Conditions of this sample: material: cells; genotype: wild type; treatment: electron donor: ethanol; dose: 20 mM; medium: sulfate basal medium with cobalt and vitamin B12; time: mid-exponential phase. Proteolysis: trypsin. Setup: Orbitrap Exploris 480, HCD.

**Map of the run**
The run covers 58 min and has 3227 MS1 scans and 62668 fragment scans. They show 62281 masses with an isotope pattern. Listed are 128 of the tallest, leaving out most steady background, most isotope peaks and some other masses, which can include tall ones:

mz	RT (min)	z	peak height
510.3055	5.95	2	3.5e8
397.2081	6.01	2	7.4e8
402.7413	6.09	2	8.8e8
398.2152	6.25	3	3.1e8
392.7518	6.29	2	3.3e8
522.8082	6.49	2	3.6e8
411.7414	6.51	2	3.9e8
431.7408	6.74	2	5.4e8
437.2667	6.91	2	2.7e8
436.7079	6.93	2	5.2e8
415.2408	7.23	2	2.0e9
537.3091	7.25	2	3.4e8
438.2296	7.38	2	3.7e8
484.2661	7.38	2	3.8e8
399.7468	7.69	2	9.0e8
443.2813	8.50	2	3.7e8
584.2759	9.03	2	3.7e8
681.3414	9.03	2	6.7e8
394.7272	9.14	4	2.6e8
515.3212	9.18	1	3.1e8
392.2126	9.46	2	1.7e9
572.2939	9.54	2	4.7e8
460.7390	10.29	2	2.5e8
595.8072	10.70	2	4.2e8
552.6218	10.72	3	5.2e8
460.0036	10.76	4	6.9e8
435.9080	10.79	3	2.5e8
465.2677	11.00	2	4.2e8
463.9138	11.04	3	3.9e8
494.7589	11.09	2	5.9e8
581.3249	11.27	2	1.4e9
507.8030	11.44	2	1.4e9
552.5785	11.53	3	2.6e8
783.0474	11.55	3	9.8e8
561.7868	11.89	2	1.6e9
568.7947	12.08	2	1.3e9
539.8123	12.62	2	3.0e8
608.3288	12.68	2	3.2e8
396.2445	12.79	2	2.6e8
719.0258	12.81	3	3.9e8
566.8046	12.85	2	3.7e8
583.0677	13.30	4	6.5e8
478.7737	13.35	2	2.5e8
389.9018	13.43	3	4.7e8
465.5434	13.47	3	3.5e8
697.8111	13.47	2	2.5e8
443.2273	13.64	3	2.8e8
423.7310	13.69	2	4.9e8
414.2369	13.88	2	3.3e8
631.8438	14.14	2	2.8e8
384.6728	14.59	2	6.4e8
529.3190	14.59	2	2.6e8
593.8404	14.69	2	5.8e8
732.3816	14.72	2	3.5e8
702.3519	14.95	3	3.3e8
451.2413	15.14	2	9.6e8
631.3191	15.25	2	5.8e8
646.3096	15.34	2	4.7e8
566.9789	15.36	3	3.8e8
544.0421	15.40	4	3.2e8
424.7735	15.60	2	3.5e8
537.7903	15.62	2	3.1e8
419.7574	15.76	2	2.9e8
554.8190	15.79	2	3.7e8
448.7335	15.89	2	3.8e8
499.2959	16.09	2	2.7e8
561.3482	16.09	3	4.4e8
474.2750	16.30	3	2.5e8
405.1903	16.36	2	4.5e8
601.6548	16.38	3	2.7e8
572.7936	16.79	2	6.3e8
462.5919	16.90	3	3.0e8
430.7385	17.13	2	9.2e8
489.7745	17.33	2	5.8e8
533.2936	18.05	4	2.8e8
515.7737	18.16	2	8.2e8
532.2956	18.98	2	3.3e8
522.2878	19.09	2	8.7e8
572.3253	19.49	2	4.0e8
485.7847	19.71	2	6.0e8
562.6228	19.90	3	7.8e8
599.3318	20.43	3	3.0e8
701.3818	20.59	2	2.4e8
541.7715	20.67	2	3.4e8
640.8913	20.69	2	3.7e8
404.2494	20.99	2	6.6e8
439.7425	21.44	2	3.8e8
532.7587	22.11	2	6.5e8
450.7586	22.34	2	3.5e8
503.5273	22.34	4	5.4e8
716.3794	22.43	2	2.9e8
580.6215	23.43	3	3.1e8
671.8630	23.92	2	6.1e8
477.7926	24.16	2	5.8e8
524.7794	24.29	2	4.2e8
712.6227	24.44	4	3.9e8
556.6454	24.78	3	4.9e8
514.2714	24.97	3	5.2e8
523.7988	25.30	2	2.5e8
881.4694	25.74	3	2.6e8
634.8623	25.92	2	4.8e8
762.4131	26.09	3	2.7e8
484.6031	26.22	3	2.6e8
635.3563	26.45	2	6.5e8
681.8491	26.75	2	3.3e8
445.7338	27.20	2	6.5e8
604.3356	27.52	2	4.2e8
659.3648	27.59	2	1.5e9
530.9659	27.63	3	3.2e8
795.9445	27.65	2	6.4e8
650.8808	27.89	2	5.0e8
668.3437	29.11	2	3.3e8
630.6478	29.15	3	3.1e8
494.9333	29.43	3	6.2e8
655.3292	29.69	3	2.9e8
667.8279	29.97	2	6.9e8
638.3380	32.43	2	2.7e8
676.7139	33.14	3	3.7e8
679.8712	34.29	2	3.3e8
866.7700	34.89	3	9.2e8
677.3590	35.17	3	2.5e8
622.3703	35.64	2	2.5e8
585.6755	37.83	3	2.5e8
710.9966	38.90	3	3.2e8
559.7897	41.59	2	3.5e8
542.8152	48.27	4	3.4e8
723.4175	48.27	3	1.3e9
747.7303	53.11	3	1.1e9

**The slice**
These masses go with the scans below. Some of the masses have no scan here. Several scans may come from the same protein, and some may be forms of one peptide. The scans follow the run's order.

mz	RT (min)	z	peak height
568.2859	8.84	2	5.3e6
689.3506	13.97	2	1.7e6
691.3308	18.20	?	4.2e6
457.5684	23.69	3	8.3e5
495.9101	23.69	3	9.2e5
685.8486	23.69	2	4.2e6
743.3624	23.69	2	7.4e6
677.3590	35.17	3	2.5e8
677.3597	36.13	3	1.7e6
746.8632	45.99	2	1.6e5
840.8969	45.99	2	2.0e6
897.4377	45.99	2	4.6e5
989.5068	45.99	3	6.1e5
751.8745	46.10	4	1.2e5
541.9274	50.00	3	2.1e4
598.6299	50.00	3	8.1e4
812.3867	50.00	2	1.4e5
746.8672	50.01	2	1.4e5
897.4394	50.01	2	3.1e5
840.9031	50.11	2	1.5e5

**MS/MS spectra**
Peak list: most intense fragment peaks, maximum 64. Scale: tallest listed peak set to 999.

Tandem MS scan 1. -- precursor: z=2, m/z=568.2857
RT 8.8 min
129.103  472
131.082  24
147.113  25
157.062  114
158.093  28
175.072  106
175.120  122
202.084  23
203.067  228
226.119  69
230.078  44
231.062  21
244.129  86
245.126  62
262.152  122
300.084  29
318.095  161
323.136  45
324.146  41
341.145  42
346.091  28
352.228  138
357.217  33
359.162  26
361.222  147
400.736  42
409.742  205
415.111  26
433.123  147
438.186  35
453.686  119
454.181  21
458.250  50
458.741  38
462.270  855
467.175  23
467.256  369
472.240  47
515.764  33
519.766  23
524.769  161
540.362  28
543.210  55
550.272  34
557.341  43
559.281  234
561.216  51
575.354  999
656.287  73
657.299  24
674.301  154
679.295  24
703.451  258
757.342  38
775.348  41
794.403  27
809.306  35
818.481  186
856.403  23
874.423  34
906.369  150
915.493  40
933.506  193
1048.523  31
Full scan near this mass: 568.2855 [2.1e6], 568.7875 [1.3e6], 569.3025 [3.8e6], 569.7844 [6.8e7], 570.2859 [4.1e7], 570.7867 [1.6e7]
Ion assignments: y_1-NH3 at 158.093; a_2 at 175.072; y_1 at 175.120; b_2 at 203.067; internal DD at 231.062; internal DK at 244.129; y_2-NH3 at 245.126; y_2 at 262.152; b_3-H2O at 300.084; b_3 at 318.095; internal DDD at 346.091; y_6 2+ at 352.228; internal DKL at 357.217; y_3 at 361.222; y_7-H2O 2+ at 400.736; y_7 2+ at 409.742; b_4-H2O at 415.111; b_4 at 433.123; y_8-H2O 2+ at 458.250; y_8-NH3 2+ at 458.741; y_4 at 462.270; y_8 2+ at 467.256; internal DDKL at 472.240; y_9-H2O 2+ at 515.764; y_9 2+ at 524.769; b_5-H2O at 543.210; y_5-H2O at 557.341; p-H2O 2+ at 559.281; b_5 at 561.216; y_5 at 575.354; b_6-H2O at 656.287; b_6 at 674.301; y_6 at 703.451; b_7-H2O at 757.342; b_7 at 775.348; y_7 at 818.481; b_8-H2O at 856.403; b_8 at 874.423; y_8-H2O at 915.493; y_8 at 933.506; y_9 at 1048.523
What it could be:
1) SDDDKLTVSR	very strong, 99%

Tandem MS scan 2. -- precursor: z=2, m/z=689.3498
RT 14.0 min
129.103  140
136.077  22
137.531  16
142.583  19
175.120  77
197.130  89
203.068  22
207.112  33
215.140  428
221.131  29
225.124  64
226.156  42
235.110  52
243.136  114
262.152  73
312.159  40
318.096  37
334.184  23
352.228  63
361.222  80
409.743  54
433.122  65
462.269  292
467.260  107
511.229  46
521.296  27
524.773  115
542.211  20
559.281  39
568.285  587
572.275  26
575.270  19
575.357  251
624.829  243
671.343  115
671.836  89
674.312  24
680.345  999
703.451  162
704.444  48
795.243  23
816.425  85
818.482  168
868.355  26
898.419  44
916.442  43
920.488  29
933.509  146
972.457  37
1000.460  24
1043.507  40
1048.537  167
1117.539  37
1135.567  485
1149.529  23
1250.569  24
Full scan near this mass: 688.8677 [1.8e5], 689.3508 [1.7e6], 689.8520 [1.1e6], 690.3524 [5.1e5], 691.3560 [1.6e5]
Compared with scan 1, this peptide measures about 242.13 Da heavier. Recurring here: that scan's y_6, y_6 2+, y_7, y_7 2+, y_8, y_8 2+, y_9 and y_9 2+. Shifted by that mass: scan 1's b_6 to 916.442 (b_8 here).
Ion assignments: y_1 at 175.120; internal SD at 203.068; a_2 at 215.140; b_2-H2O at 225.124; b_2 at 243.136; y_2 at 262.152; b_3-H2O at 312.159; internal SDD at 318.096; y_6 2+ at 352.228; y_3 at 361.222; y_7 2+ at 409.743; internal SDDD at 433.122; y_4 at 462.269; y_8 2+ at 467.260; y_9 2+ at 524.773; b_5-H2O at 542.211; y_10-H2O 2+ at 559.281; y_10 2+ at 568.285; y_5 at 575.357; y_11 2+ at 624.829; p-H2O 2+ at 680.345; y_6 at 703.451; y_7 at 818.482; b_8-H2O at 898.419; b_8 at 916.442; y_8 at 933.509; b_9-NH3 at 1000.460; y_9 at 1048.537; y_10-H2O at 1117.539; y_10 at 1135.567
What it could be:
1) ELSDDDKLTVSR	very strong, 99%

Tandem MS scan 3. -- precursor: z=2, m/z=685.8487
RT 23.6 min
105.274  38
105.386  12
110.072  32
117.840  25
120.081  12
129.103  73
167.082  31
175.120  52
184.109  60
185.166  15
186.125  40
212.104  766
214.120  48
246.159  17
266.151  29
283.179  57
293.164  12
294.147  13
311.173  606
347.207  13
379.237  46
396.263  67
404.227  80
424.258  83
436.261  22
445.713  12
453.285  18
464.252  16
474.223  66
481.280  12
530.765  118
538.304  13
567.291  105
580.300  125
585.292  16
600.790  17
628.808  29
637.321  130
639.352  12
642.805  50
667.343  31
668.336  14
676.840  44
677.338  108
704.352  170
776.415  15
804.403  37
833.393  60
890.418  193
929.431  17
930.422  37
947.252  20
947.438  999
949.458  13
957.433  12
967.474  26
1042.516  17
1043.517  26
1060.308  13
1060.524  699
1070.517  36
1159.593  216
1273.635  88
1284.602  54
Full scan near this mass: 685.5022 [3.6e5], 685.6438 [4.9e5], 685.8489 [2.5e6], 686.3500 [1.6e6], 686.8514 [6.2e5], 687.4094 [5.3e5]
Ion assignments: immonium H at 110.072; y_1 at 175.120; a_2 at 184.109; internal NV-CO at 186.125; b_2 at 212.104; internal NV at 214.120; y_2 at 246.159; a_3 at 283.179; b_3-H2O at 293.164; b_3-NH3 at 294.147; b_3 at 311.173; y_3 at 347.207; a_4 at 396.263; y_4 at 404.227; b_4 at 424.258; y_8 2+ at 445.713; a_5 at 453.285; b_5-NH3 at 464.252; y_9 2+ at 474.223; b_5 at 481.280; y_10 2+ at 530.765; b_6 at 538.304; y_5 at 567.291; y_11 2+ at 580.300; y_12-NH3 2+ at 628.808; y_12 2+ at 637.321; a_7 at 639.352; b_7 at 667.343; p-H2O 2+ at 676.840; p-NH3 2+ at 677.338; y_6 at 704.352; a_8 at 776.415; b_8 at 804.403; y_7 at 833.393; y_8 at 890.418; y_9-H2O at 929.431; y_9 at 947.438; b_9-H2O at 949.458; b_9 at 967.474; y_10-H2O at 1042.516; y_10 at 1060.524; y_11 at 1159.593; y_12 at 1273.635
What it could be:
1) PNVLGGEHYGTAR	very strong, 99%

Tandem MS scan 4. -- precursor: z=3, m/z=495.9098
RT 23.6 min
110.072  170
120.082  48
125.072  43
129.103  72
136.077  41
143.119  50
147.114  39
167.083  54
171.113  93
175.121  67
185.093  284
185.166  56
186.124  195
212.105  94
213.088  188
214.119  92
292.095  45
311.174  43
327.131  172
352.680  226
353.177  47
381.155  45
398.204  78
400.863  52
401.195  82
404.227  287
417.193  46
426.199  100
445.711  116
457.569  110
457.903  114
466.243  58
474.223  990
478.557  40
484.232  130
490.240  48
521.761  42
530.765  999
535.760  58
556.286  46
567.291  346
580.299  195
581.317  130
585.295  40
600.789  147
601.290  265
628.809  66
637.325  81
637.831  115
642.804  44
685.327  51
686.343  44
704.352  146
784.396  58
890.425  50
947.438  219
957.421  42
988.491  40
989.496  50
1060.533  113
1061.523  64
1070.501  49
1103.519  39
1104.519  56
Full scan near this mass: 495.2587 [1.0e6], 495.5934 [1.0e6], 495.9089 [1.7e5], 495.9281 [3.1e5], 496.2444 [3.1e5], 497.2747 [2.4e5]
Against scan 3, this peptide measures about 115.02 Da heavier. The two peak together, so the shorter may have broken off the longer in the ion source. Recurring here: that scan's y_5, y_6, y_8 2+, y_9, y_9 2+, y_10 2+, y_11 2+ and y_12 2+. Shifted by that mass: that scan's b_2 to 327.131 (b_3 here), b_3 to 426.199 (b_4 here).
Ion assignments: immonium H at 110.072; immonium Y at 136.077; internal LG-CO at 143.119; internal LG at 171.113; y_1 at 175.121; a_2 at 185.093; internal NV-CO at 186.124; internal PN at 212.105; b_2 at 213.088; internal NV at 214.119; internal PNV at 311.174; b_3 at 327.131; y_6 2+ at 352.680; internal GGEH at 381.155; a_4 at 398.204; y_4 at 404.227; b_4 at 426.199; y_8 2+ at 445.711; y_13 3+ at 457.569; y_13 3+ 13C at 457.903; y_9 2+ at 474.223; p-NH3 3+ at 490.240; y_10-H2O 2+ at 521.761; y_10 2+ at 530.765; y_5 at 567.291; y_11 2+ at 580.299; y_12-NH3 2+ at 628.809; y_12 2+ at 637.325; y_12 2+ 13C at 637.831; y_6-H2O at 686.343; y_6 at 704.352; y_9 at 947.438
What it could be:
1) DPNVLGGEHYGTAR	very strong, 99%

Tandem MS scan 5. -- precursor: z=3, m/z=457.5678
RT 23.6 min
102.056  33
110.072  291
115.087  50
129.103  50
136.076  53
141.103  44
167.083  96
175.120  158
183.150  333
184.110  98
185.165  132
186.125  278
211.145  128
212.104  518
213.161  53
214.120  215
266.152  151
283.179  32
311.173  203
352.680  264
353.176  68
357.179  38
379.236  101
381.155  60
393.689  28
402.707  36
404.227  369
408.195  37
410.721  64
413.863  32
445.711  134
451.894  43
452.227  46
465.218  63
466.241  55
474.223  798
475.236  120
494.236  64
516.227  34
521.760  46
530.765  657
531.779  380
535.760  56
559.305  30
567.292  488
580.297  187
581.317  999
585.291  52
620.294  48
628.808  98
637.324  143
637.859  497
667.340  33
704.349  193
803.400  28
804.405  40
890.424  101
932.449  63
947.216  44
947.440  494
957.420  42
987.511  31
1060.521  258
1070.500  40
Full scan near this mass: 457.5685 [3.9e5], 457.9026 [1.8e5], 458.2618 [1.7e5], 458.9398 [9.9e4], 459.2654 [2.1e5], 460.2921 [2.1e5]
The same neutral mass as scan 3, in a different charge state and at about the same time. Recurring here: that scan's y_8, y_8 2+, y_9, y_9 2+, y_10, y_10 2+, y_11 2+ and y_12 2+.
Ion assignments: immonium E at 102.056; immonium H at 110.072; immonium Y at 136.076; y_1 at 175.120; a_2 at 184.110; internal VL-CO at 185.165; internal NV-CO at 186.125; b_2 at 212.104; internal VL at 213.161; internal NV at 214.120; a_3 at 283.179; b_3 at 311.173; y_6 2+ at 352.680; internal LGGE at 357.179; internal GGEH at 381.155; b_8 2+ at 402.707; y_4 at 404.227; y_7-H2O 2+ at 408.195; y_8 2+ at 445.711; p-NH3 3+ at 451.894; p-NH3 3+ 13C at 452.227; y_9-H2O 2+ at 465.218; y_9 2+ at 474.223; b_9-H2O 2+ at 475.236; y_10-H2O 2+ at 521.760; y_10 2+ at 530.765; y_5 at 567.292; y_11 2+ at 580.297; y_12-NH3 2+ at 628.808; y_12 2+ at 637.324; b_7 at 667.340; y_6 at 704.349; b_8 at 804.405; y_8 at 890.424; y_9 at 947.440; y_10 at 1060.521
What it could be:
1) PNVLGGEHYGTAR	very strong, 99%

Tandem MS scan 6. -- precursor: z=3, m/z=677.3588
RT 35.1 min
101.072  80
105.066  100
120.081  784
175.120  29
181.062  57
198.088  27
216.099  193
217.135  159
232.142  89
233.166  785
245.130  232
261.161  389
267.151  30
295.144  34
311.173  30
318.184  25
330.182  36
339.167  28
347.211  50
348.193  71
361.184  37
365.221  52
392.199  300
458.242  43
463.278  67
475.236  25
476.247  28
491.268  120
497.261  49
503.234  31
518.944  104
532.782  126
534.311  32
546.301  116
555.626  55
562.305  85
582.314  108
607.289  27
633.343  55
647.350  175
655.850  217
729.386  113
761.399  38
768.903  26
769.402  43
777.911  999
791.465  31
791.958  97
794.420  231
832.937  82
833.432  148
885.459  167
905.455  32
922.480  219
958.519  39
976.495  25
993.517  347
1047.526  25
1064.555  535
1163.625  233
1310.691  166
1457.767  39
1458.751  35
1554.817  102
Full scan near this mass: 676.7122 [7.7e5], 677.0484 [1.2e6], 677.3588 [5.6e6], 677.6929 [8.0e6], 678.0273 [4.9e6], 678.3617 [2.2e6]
Ion assignments: immonium Q at 101.072; immonium F at 120.081; y_1 at 175.120; internal SQ-H2O at 198.088; internal SQ at 216.099; internal PF-CO at 217.135; y_2 at 232.142; a_2 at 233.166; internal PF at 245.130; b_2 at 261.161; internal FF-CO at 267.151; internal FF at 295.144; internal FVA at 318.184; b_3-H2O at 330.182; b_3 at 348.193; y_3 at 361.184; internal PFF at 392.199; b_4-H2O at 458.242; internal PFFV at 491.268; y_9 2+ at 497.261; y_10 2+ at 532.782; y_5 at 546.301; internal PFFVA at 562.305; y_11 2+ at 582.314; internal PFFVAA at 633.343; y_6 at 647.350; y_12 2+ at 655.850; y_13 2+ at 729.386; y_14-H2O 2+ at 768.903; y_14-NH3 2+ at 769.402; y_14 2+ at 777.911; y_7 at 794.420; y_15-H2O 2+ at 832.937; y_15-NH3 2+ at 833.432; y_16 2+ at 885.459; y_8-NH3 at 905.455; y_8 at 922.480; y_9-NH3 at 976.495; y_9 at 993.517; y_10-NH3 at 1047.526; y_10 at 1064.555; y_11 at 1163.625; y_12 at 1310.691; y_13 at 1457.767; y_14 at 1554.817
What it could be:
1) FLSQPFFVAAQFTGKEGR	very strong, 99%

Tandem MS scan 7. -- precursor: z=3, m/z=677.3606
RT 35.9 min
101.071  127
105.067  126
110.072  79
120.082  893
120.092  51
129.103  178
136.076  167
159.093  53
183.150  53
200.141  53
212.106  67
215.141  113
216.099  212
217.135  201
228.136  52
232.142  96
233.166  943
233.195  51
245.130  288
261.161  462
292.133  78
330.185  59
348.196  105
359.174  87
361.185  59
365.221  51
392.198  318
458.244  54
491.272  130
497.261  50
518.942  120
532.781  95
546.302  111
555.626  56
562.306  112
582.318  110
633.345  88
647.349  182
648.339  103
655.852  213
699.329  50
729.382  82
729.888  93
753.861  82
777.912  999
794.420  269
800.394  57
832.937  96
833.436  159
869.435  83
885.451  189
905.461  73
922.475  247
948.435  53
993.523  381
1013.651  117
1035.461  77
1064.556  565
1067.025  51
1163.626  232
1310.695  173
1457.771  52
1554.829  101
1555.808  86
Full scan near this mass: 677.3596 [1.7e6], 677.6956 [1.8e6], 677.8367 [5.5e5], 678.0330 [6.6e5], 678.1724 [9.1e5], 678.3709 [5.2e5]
Same precursor as scan 6. Shared peaks include scan 6's y_11 2+, y_12, y_12 2+, y_13, y_13 2+, y_14, y_14 2+ and y_16 2+.
Ion assignments: immonium Q at 101.071; immonium F at 120.082; internal SQ at 216.099; internal PF-CO at 217.135; y_2 at 232.142; a_2 at 233.166; internal PF at 245.130; b_2 at 261.161; b_3-H2O at 330.185; b_3 at 348.196; y_3 at 361.185; internal PFF at 392.198; b_4-H2O at 458.244; internal PFFV at 491.272; y_9 2+ at 497.261; y_10 2+ at 532.781; y_5 at 546.302; internal PFFVA at 562.306; y_11 2+ at 582.318; internal PFFVAA at 633.345; y_6 at 647.349; y_12 2+ at 655.852; y_13 2+ at 729.382; y_13 2+ 13C at 729.888; y_14 2+ at 777.912; y_7 at 794.420; y_15-H2O 2+ at 832.937; y_15-NH3 2+ at 833.436; y_16 2+ at 885.451; y_8-NH3 at 905.461; y_8 at 922.475; y_9 at 993.523; y_10 at 1064.556; y_11 at 1163.626; y_12 at 1310.695; y_13 at 1457.771; y_14 at 1554.829
What it could be:
1) FLSQPFFVAAQFTGKEGR	very strong, 99%

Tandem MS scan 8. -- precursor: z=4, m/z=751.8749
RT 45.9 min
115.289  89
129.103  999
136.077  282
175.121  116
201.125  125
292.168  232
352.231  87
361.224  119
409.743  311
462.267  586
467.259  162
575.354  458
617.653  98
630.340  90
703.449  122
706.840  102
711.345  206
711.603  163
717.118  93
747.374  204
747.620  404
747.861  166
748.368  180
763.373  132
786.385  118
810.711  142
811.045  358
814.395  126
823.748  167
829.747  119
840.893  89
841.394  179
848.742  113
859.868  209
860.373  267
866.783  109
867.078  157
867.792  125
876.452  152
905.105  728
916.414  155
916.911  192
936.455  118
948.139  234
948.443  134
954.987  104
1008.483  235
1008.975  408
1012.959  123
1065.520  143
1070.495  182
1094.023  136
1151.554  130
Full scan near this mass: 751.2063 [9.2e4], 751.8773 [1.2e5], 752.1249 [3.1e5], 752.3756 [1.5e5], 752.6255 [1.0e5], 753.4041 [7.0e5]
Against scan 2, the neutral mass is about 1626.79 Da heavier. Recurring here: scan 2's y_1, y_3, y_4, y_5, y_6, y_6 2+, y_7 2+ and y_8 2+.
Ion assignments: immonium Y at 136.077; y_1 at 175.121; internal LS at 201.125; b_2 at 292.168; y_6 2+ at 352.231; y_3 at 361.224; y_7 2+ at 409.743; y_4 at 462.267; y_8 2+ at 467.259; y_5 at 575.354; b_5-H2O at 630.340; y_6 at 703.449; p-H2O 4+ at 747.374; p-NH3 4+ at 747.620; b_6 at 763.373; y_21 3+ at 786.385; b_21 3+ at 810.711; b_21 3+ 13C at 811.045; b_14 2+ at 814.395; y_15 2+ at 859.868; y_15 2+ 13C at 860.373; y_23 3+ at 866.783; b_7 at 876.452; y_24 3+ at 905.105; y_16 2+ at 916.414; y_16 2+ 13C at 916.911; y_18 2+ at 1008.483; b_19 2+ at 1094.023
What it could be:
1) YKDLQDIIAILGMDELSDDDKLTVSR, carrying a potassium ion in place of a proton (+37.956 Da) at an undetermined site	strong, 90%

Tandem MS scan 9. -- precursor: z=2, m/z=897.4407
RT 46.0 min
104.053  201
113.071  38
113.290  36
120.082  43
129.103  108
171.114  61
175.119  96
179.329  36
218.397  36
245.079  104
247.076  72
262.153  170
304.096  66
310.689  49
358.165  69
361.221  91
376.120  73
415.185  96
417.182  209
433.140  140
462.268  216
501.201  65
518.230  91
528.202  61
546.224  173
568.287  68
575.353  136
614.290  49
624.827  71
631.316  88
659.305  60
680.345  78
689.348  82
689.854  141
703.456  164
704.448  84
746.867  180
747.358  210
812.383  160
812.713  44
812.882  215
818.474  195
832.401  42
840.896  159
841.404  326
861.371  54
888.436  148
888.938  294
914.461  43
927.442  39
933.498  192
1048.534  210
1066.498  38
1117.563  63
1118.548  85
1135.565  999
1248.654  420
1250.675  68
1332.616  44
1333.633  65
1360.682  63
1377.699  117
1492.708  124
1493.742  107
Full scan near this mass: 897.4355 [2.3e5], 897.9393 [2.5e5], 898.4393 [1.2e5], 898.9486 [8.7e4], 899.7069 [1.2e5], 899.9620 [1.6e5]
Against scan 2, the neutral mass is about 416.18 Da heavier. Recurring here: that scan's y_5, y_6, y_7, y_8, y_9, y_10, y_10 2+ and y_11 2+. Moved by the same mass: that scan's b_2 to 659.305 (b_6 here), b_8 to 1332.616 (b_12 here).
Ion assignments: immonium M at 104.053; b_2 at 171.114; y_1 at 175.119; internal DE at 245.079; internal MD at 247.076; y_2 at 262.153; internal GMD at 304.096; internal DEL at 358.165; y_3 at 361.221; internal MDE at 376.120; b_4 at 417.182; internal GMDE at 433.140; y_4 at 462.268; a_5 at 518.230; b_5 at 546.224; y_10 2+ at 568.287; y_5 at 575.353; y_11 2+ at 624.827; a_6 at 631.316; b_6 at 659.305; y_12-H2O 2+ at 680.345; y_12 2+ at 689.348; y_6 at 703.456; y_13 2+ at 746.867; y_14 2+ at 812.383; y_14 2+ 13C at 812.882; y_7 at 818.474; y_15 2+ at 840.896; b_8 at 861.371; p-H2O 2+ at 888.436; p-H2O 2+ 13C at 888.938; y_8 at 933.498; y_9 at 1048.534; y_10-H2O at 1117.563; y_10-NH3 at 1118.548; y_10 at 1135.565; y_11 at 1248.654; b_12 at 1332.616; y_12-NH3 at 1360.682; y_12 at 1377.699; y_13 at 1492.708
What it could be:
1) LGMDELSDDDKLTVSR	very strong, 99%

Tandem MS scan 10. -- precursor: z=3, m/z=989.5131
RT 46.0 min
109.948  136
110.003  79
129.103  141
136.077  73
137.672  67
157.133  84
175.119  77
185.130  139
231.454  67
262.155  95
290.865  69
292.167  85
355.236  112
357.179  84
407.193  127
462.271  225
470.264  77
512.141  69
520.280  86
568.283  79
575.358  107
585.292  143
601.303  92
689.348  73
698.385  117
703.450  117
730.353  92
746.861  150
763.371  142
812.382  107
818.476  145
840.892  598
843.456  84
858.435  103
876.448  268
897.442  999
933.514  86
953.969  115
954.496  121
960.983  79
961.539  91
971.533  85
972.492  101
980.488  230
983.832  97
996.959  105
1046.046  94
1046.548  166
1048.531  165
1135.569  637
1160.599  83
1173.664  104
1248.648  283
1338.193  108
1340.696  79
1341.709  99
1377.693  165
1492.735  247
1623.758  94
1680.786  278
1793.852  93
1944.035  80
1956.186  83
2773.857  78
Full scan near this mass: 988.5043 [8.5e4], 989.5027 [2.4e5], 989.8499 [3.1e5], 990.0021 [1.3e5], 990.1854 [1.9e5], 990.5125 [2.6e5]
Relative to scan 8, this peptide measures about 37.95 Da lighter. The peaks in common include that scan's b_2, b_6, b_7, y_1, y_4, y_5 and y_6. Shifted by that mass, divided by the ion's charge: that scan's y_15 2+ to 840.892, y_16 2+ to 897.442.
Ion assignments: immonium Y at 136.077; internal IA-CO at 157.133; y_1 at 175.119; internal IA at 185.130; y_2 at 262.155; b_2 at 292.167; internal AILG at 355.236; internal DLQ at 357.179; b_3 at 407.193; y_4 at 462.271; internal LQDI at 470.264; b_4 at 520.280; y_10 2+ at 568.283; y_5 at 575.358; y_12 2+ at 689.348; y_6 at 703.450; y_13 2+ at 746.861; b_6 at 763.371; y_14 2+ at 812.382; y_7 at 818.476; y_15 2+ at 840.892; b_7-H2O at 858.435; b_7 at 876.448; y_16 2+ at 897.442; y_8 at 933.514; y_17 2+ at 953.969; b_8-H2O at 971.533; b_8-NH3 at 972.492; y_18-H2O 2+ at 980.488; p-NH3 3+ at 983.832; y_19 2+ at 1046.046; y_19 2+ 13C at 1046.548; y_9 at 1048.531; y_10 at 1135.569; b_10 at 1173.664; y_11 at 1248.648; y_24 2+ at 1338.193; y_12 at 1377.693; y_13 at 1492.735; y_14 at 1623.758; y_15 at 1680.786; y_16 at 1793.852
What it could be:
1) YKDLQDIIAILGMDELSDDDKLTVSR	very strong, 99%

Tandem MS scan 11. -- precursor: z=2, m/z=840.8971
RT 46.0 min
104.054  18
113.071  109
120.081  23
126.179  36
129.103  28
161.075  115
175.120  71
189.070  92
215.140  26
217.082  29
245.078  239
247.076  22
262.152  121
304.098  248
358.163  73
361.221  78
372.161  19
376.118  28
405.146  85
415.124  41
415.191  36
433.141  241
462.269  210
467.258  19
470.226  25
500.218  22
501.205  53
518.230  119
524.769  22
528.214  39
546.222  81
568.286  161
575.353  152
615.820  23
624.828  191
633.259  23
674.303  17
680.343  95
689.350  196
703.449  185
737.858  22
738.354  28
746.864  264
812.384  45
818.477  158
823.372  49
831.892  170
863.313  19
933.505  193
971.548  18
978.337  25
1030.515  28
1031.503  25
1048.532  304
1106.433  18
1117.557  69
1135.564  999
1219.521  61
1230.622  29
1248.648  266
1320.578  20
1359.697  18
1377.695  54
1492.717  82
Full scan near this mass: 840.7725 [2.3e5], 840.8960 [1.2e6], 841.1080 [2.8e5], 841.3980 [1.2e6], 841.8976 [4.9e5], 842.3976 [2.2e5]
Relative to scan 9, this peptide measures about 113.09 Da lighter. The two peak together, so the shorter may have broken off the longer in the ion source. Recurring here: that scan's y_10 2+, y_11, y_11 2+, y_12, y_12 2+, y_13, y_13 2+ and y_14 2+. Shifted by that mass: that scan's b_4 to 304.098 (b_3 here), b_5 to 433.141 (b_4 here), b_6 to 546.222 (b_5 here), b_12 to 1219.521 (b_11 here).
Ion assignments: immonium M at 104.054; a_2 at 161.075; y_1 at 175.120; b_2 at 189.070; internal LT at 215.140; internal DE-CO at 217.082; internal DE at 245.078; internal MD at 247.076; y_2 at 262.152; b_3 at 304.098; internal DEL at 358.163; y_3 at 361.221; internal MDE at 376.118; a_4 at 405.146; b_4 at 433.141; y_4 at 462.269; y_8 2+ at 467.258; a_5 at 518.230; y_9 2+ at 524.769; b_5-H2O at 528.214; b_5 at 546.222; y_10 2+ at 568.286; y_5 at 575.353; y_11-H2O 2+ at 615.820; y_11 2+ at 624.828; b_6 at 633.259; y_12-H2O 2+ at 680.343; y_12 2+ at 689.350; y_6 at 703.449; y_13-H2O 2+ at 737.858; y_13-NH3 2+ at 738.354; y_13 2+ at 746.864; y_14 2+ at 812.384; y_7 at 818.477; p-H2O 2+ at 831.892; b_8 at 863.313; y_8 at 933.505; b_9 at 978.337; y_9-H2O at 1030.515; y_9-NH3 at 1031.503; y_9 at 1048.532; b_10 at 1106.433; y_10-H2O at 1117.557; y_10 at 1135.564; b_11 at 1219.521; y_11 at 1248.648; b_12 at 1320.578; y_12 at 1377.695; y_13 at 1492.717
What it could be:
1) GMDELSDDDKLTVSR	very strong, 99%

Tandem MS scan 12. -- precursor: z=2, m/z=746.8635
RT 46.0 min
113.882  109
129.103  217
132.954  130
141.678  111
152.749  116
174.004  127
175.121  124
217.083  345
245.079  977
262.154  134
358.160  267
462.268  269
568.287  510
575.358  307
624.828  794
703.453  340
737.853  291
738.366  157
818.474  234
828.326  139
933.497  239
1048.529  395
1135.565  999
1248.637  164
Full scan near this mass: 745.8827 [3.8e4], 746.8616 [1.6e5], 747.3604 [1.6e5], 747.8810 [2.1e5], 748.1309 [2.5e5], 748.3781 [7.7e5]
Relative to scan 2, this peptide measures about 115.03 Da heavier. Recurring here: scan 2's y_5, y_6, y_7, y_8, y_9, y_10, y_10 2+ and y_11 2+. Shifted by that mass: that scan's b_2 to 358.160 (b_3 here).
Ion assignments: y_1 at 175.121; a_2 at 217.083; b_2 at 245.079; y_2 at 262.154; b_3 at 358.160; y_4 at 462.268; y_10 2+ at 568.287; y_5 at 575.358; y_11 2+ at 624.828; y_6 at 703.453; p-H2O 2+ at 737.853; y_7 at 818.474; y_8 at 933.497; y_9 at 1048.529; y_10 at 1135.565; y_11 at 1248.637
What it could be:
1) DELSDDDKLTVSR	very strong, 99%

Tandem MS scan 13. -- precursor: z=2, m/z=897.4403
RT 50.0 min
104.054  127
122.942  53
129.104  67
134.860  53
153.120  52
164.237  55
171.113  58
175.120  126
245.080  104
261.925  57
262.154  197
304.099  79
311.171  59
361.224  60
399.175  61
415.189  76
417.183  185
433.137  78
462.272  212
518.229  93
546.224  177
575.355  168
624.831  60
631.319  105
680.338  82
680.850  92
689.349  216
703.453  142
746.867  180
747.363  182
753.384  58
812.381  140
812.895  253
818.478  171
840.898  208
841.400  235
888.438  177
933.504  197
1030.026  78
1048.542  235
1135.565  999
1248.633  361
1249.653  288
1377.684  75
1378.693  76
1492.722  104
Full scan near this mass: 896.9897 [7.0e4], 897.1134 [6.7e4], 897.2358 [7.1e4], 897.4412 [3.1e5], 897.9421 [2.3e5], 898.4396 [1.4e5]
Same precursor as scan 9, but 4 min later. Shared peaks include that scan's y_11, y_11 2+, y_12, y_12 2+, y_13, y_13 2+, y_14 2+ and y_15 2+.
Ion assignments: immonium M at 104.054; b_2 at 171.113; y_1 at 175.120; internal DE at 245.080; y_2 at 262.154; internal GMD at 304.099; y_3 at 361.224; b_4-H2O at 399.175; b_4 at 417.183; y_4 at 462.272; a_5 at 518.229; b_5 at 546.224; y_5 at 575.355; y_11 2+ at 624.831; y_12-H2O 2+ at 680.338; y_12-NH3 2+ at 680.850; y_12 2+ at 689.349; y_6 at 703.453; y_13 2+ at 746.867; y_13 2+ 13C at 747.363; y_14 2+ at 812.381; y_7 at 818.478; y_15 2+ at 840.898; y_15 2+ 13C at 841.400; p-H2O 2+ at 888.438; y_8 at 933.504; y_9 at 1048.542; y_10 at 1135.565; y_11 at 1248.633; y_12 at 1377.684; y_12 13C at 1378.693; y_13 at 1492.722
What it could be:
1) LGMDELSDDDKLTVSR	very strong, 99%

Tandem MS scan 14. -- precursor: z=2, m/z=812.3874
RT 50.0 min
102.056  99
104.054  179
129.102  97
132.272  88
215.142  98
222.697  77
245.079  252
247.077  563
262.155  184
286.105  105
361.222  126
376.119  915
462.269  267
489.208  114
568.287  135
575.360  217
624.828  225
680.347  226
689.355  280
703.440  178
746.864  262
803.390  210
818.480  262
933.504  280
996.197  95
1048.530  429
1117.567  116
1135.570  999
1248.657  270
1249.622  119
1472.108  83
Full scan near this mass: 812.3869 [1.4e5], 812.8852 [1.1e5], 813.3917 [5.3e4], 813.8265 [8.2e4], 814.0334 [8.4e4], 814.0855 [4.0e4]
Against scan 11, this peptide measures about 57.02 Da lighter. Shared peaks include that scan's y_8, y_9, y_10, y_10 2+, y_11, y_11 2+, y_12 2+ and y_13 2+. Moved by the same mass: scan 11's b_3 to 247.077 (b_2 here), b_4 to 376.119 (b_3 here), b_5 to 489.208 (b_4 here).
Ion assignments: immonium E at 102.056; immonium M at 104.054; internal LT at 215.142; internal DE at 245.079; b_2 at 247.077; y_2 at 262.155; y_3 at 361.222; b_3 at 376.119; y_4 at 462.269; b_4 at 489.208; y_10 2+ at 568.287; y_5 at 575.360; y_11 2+ at 624.828; y_12-H2O 2+ at 680.347; y_12 2+ at 689.355; y_6 at 703.440; y_13 2+ at 746.864; p-H2O 2+ at 803.390; y_7 at 818.480; y_8 at 933.504; y_9 at 1048.530; y_10-H2O at 1117.567; y_10 at 1135.570; y_11 at 1248.657
What it could be:
1) MDELSDDDKLTVSR	very strong, 99%

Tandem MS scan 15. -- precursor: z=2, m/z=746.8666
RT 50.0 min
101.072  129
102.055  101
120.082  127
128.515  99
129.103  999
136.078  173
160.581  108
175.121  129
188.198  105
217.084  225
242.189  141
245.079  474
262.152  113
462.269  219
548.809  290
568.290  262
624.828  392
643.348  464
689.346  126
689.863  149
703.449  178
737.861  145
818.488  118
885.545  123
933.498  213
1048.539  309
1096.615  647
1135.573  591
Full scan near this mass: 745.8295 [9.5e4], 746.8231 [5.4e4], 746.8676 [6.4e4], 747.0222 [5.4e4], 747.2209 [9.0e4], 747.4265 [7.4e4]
Same precursor as scan 12, but 4 min later. Shared peaks include that scan's y_4, y_6, y_7, y_8, y_9, y_10, y_10 2+ and y_11 2+.
Ion assignments: immonium E at 102.055; y_1 at 175.121; a_2 at 217.084; internal KL at 242.189; b_2 at 245.079; y_2 at 262.152; y_4 at 462.269; y_10 2+ at 568.290; y_11 2+ at 624.828; y_12 2+ at 689.346; y_6 at 703.449; p-H2O 2+ at 737.861; y_7 at 818.488; y_8 at 933.498; y_9 at 1048.539; y_10 at 1135.573
What it could be:
1) DELSDDDKLTVSR	very strong, 99%

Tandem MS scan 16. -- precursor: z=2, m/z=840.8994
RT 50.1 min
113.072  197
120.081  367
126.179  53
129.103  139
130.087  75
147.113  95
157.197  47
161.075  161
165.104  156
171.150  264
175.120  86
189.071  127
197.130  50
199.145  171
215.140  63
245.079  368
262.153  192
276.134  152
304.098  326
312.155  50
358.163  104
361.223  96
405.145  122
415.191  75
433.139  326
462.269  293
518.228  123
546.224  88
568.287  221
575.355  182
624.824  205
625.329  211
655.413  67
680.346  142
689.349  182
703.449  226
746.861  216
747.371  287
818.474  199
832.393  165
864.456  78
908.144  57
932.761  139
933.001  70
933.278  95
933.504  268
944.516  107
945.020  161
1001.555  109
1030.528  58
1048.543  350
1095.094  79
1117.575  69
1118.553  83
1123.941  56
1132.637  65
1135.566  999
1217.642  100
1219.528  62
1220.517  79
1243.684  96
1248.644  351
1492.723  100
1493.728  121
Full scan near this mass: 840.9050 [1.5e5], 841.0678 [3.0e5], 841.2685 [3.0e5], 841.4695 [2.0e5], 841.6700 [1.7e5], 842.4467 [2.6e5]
The same precursor as scan 11, but 4 min later. The peaks in common include that scan's y_9, y_10, y_10 2+, y_11, y_11 2+, y_12 2+, y_13 and y_13 2+.
Ion assignments: a_2 at 161.075; y_1 at 175.120; b_2 at 189.071; internal LT-H2O at 197.130; internal LT at 215.140; internal DE at 245.079; y_2 at 262.153; b_3 at 304.098; internal DEL at 358.163; y_3 at 361.223; a_4 at 405.145; b_4 at 433.139; y_4 at 462.269; a_5 at 518.228; b_5 at 546.224; y_10 2+ at 568.287; y_5 at 575.355; y_11 2+ at 624.824; y_11 2+ 13C at 625.329; y_12-H2O 2+ at 680.346; y_12 2+ at 689.349; y_6 at 703.449; y_13 2+ at 746.861; y_7 at 818.474; p-NH3 2+ at 832.393; y_8 at 933.504; y_9-H2O at 1030.528; y_9 at 1048.543; y_10-NH3 at 1118.553; y_10 at 1135.566; b_11 at 1219.528; y_11 at 1248.644; y_13 at 1492.723; y_13 13C at 1493.728
What it could be:
1) GMDELSDDDKLTVSR	very strong, 99%

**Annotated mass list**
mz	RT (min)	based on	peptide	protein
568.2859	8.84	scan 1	SDDDKLTVSR	atpD
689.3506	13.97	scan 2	ELSDDDKLTVSR	atpD
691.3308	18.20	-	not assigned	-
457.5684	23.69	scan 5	PNVLGGEHYGTAR	atpD
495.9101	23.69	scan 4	DPNVLGGEHYGTAR	atpD
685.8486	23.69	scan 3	PNVLGGEHYGTAR	atpD
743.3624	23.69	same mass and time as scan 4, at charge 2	DPNVLGGEHYGTAR	atpD
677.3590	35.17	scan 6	FLSQPFFVAAQFTGKEGR	atpD
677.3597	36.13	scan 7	FLSQPFFVAAQFTGKEGR	atpD
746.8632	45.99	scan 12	DELSDDDKLTVSR	atpD
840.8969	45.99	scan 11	GMDELSDDDKLTVSR	atpD
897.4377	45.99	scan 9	LGMDELSDDDKLTVSR	atpD
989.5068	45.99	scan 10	YKDLQDIIAILGMDELSDDDKLTVSR	atpD
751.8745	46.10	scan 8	YKDLQDIIAILGMDELSDDDKLTVSR and a potassium ion in place of a proton (+37.956 Da), position not fixed by the fragments	atpD
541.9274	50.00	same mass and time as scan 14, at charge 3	MDELSDDDKLTVSR	atpD
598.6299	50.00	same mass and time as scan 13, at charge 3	LGMDELSDDDKLTVSR	atpD
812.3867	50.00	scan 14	MDELSDDDKLTVSR	atpD
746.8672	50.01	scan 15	DELSDDDKLTVSR	atpD
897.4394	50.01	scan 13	LGMDELSDDDKLTVSR	atpD
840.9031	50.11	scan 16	GMDELSDDDKLTVSR	atpD

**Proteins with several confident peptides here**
- Scans 1, 2, 3, 4, 5, 6, 7, 8, 9, 10, 11, 12, 13, 14, 15 and 16: 10 peptides of ATP synthase subunit beta (atpD, A0A4P6I4U9, Solidesulfovibrio carbinolicus). These scans cover residues 356-369, 378-403 and 410-427 of its 470 residues.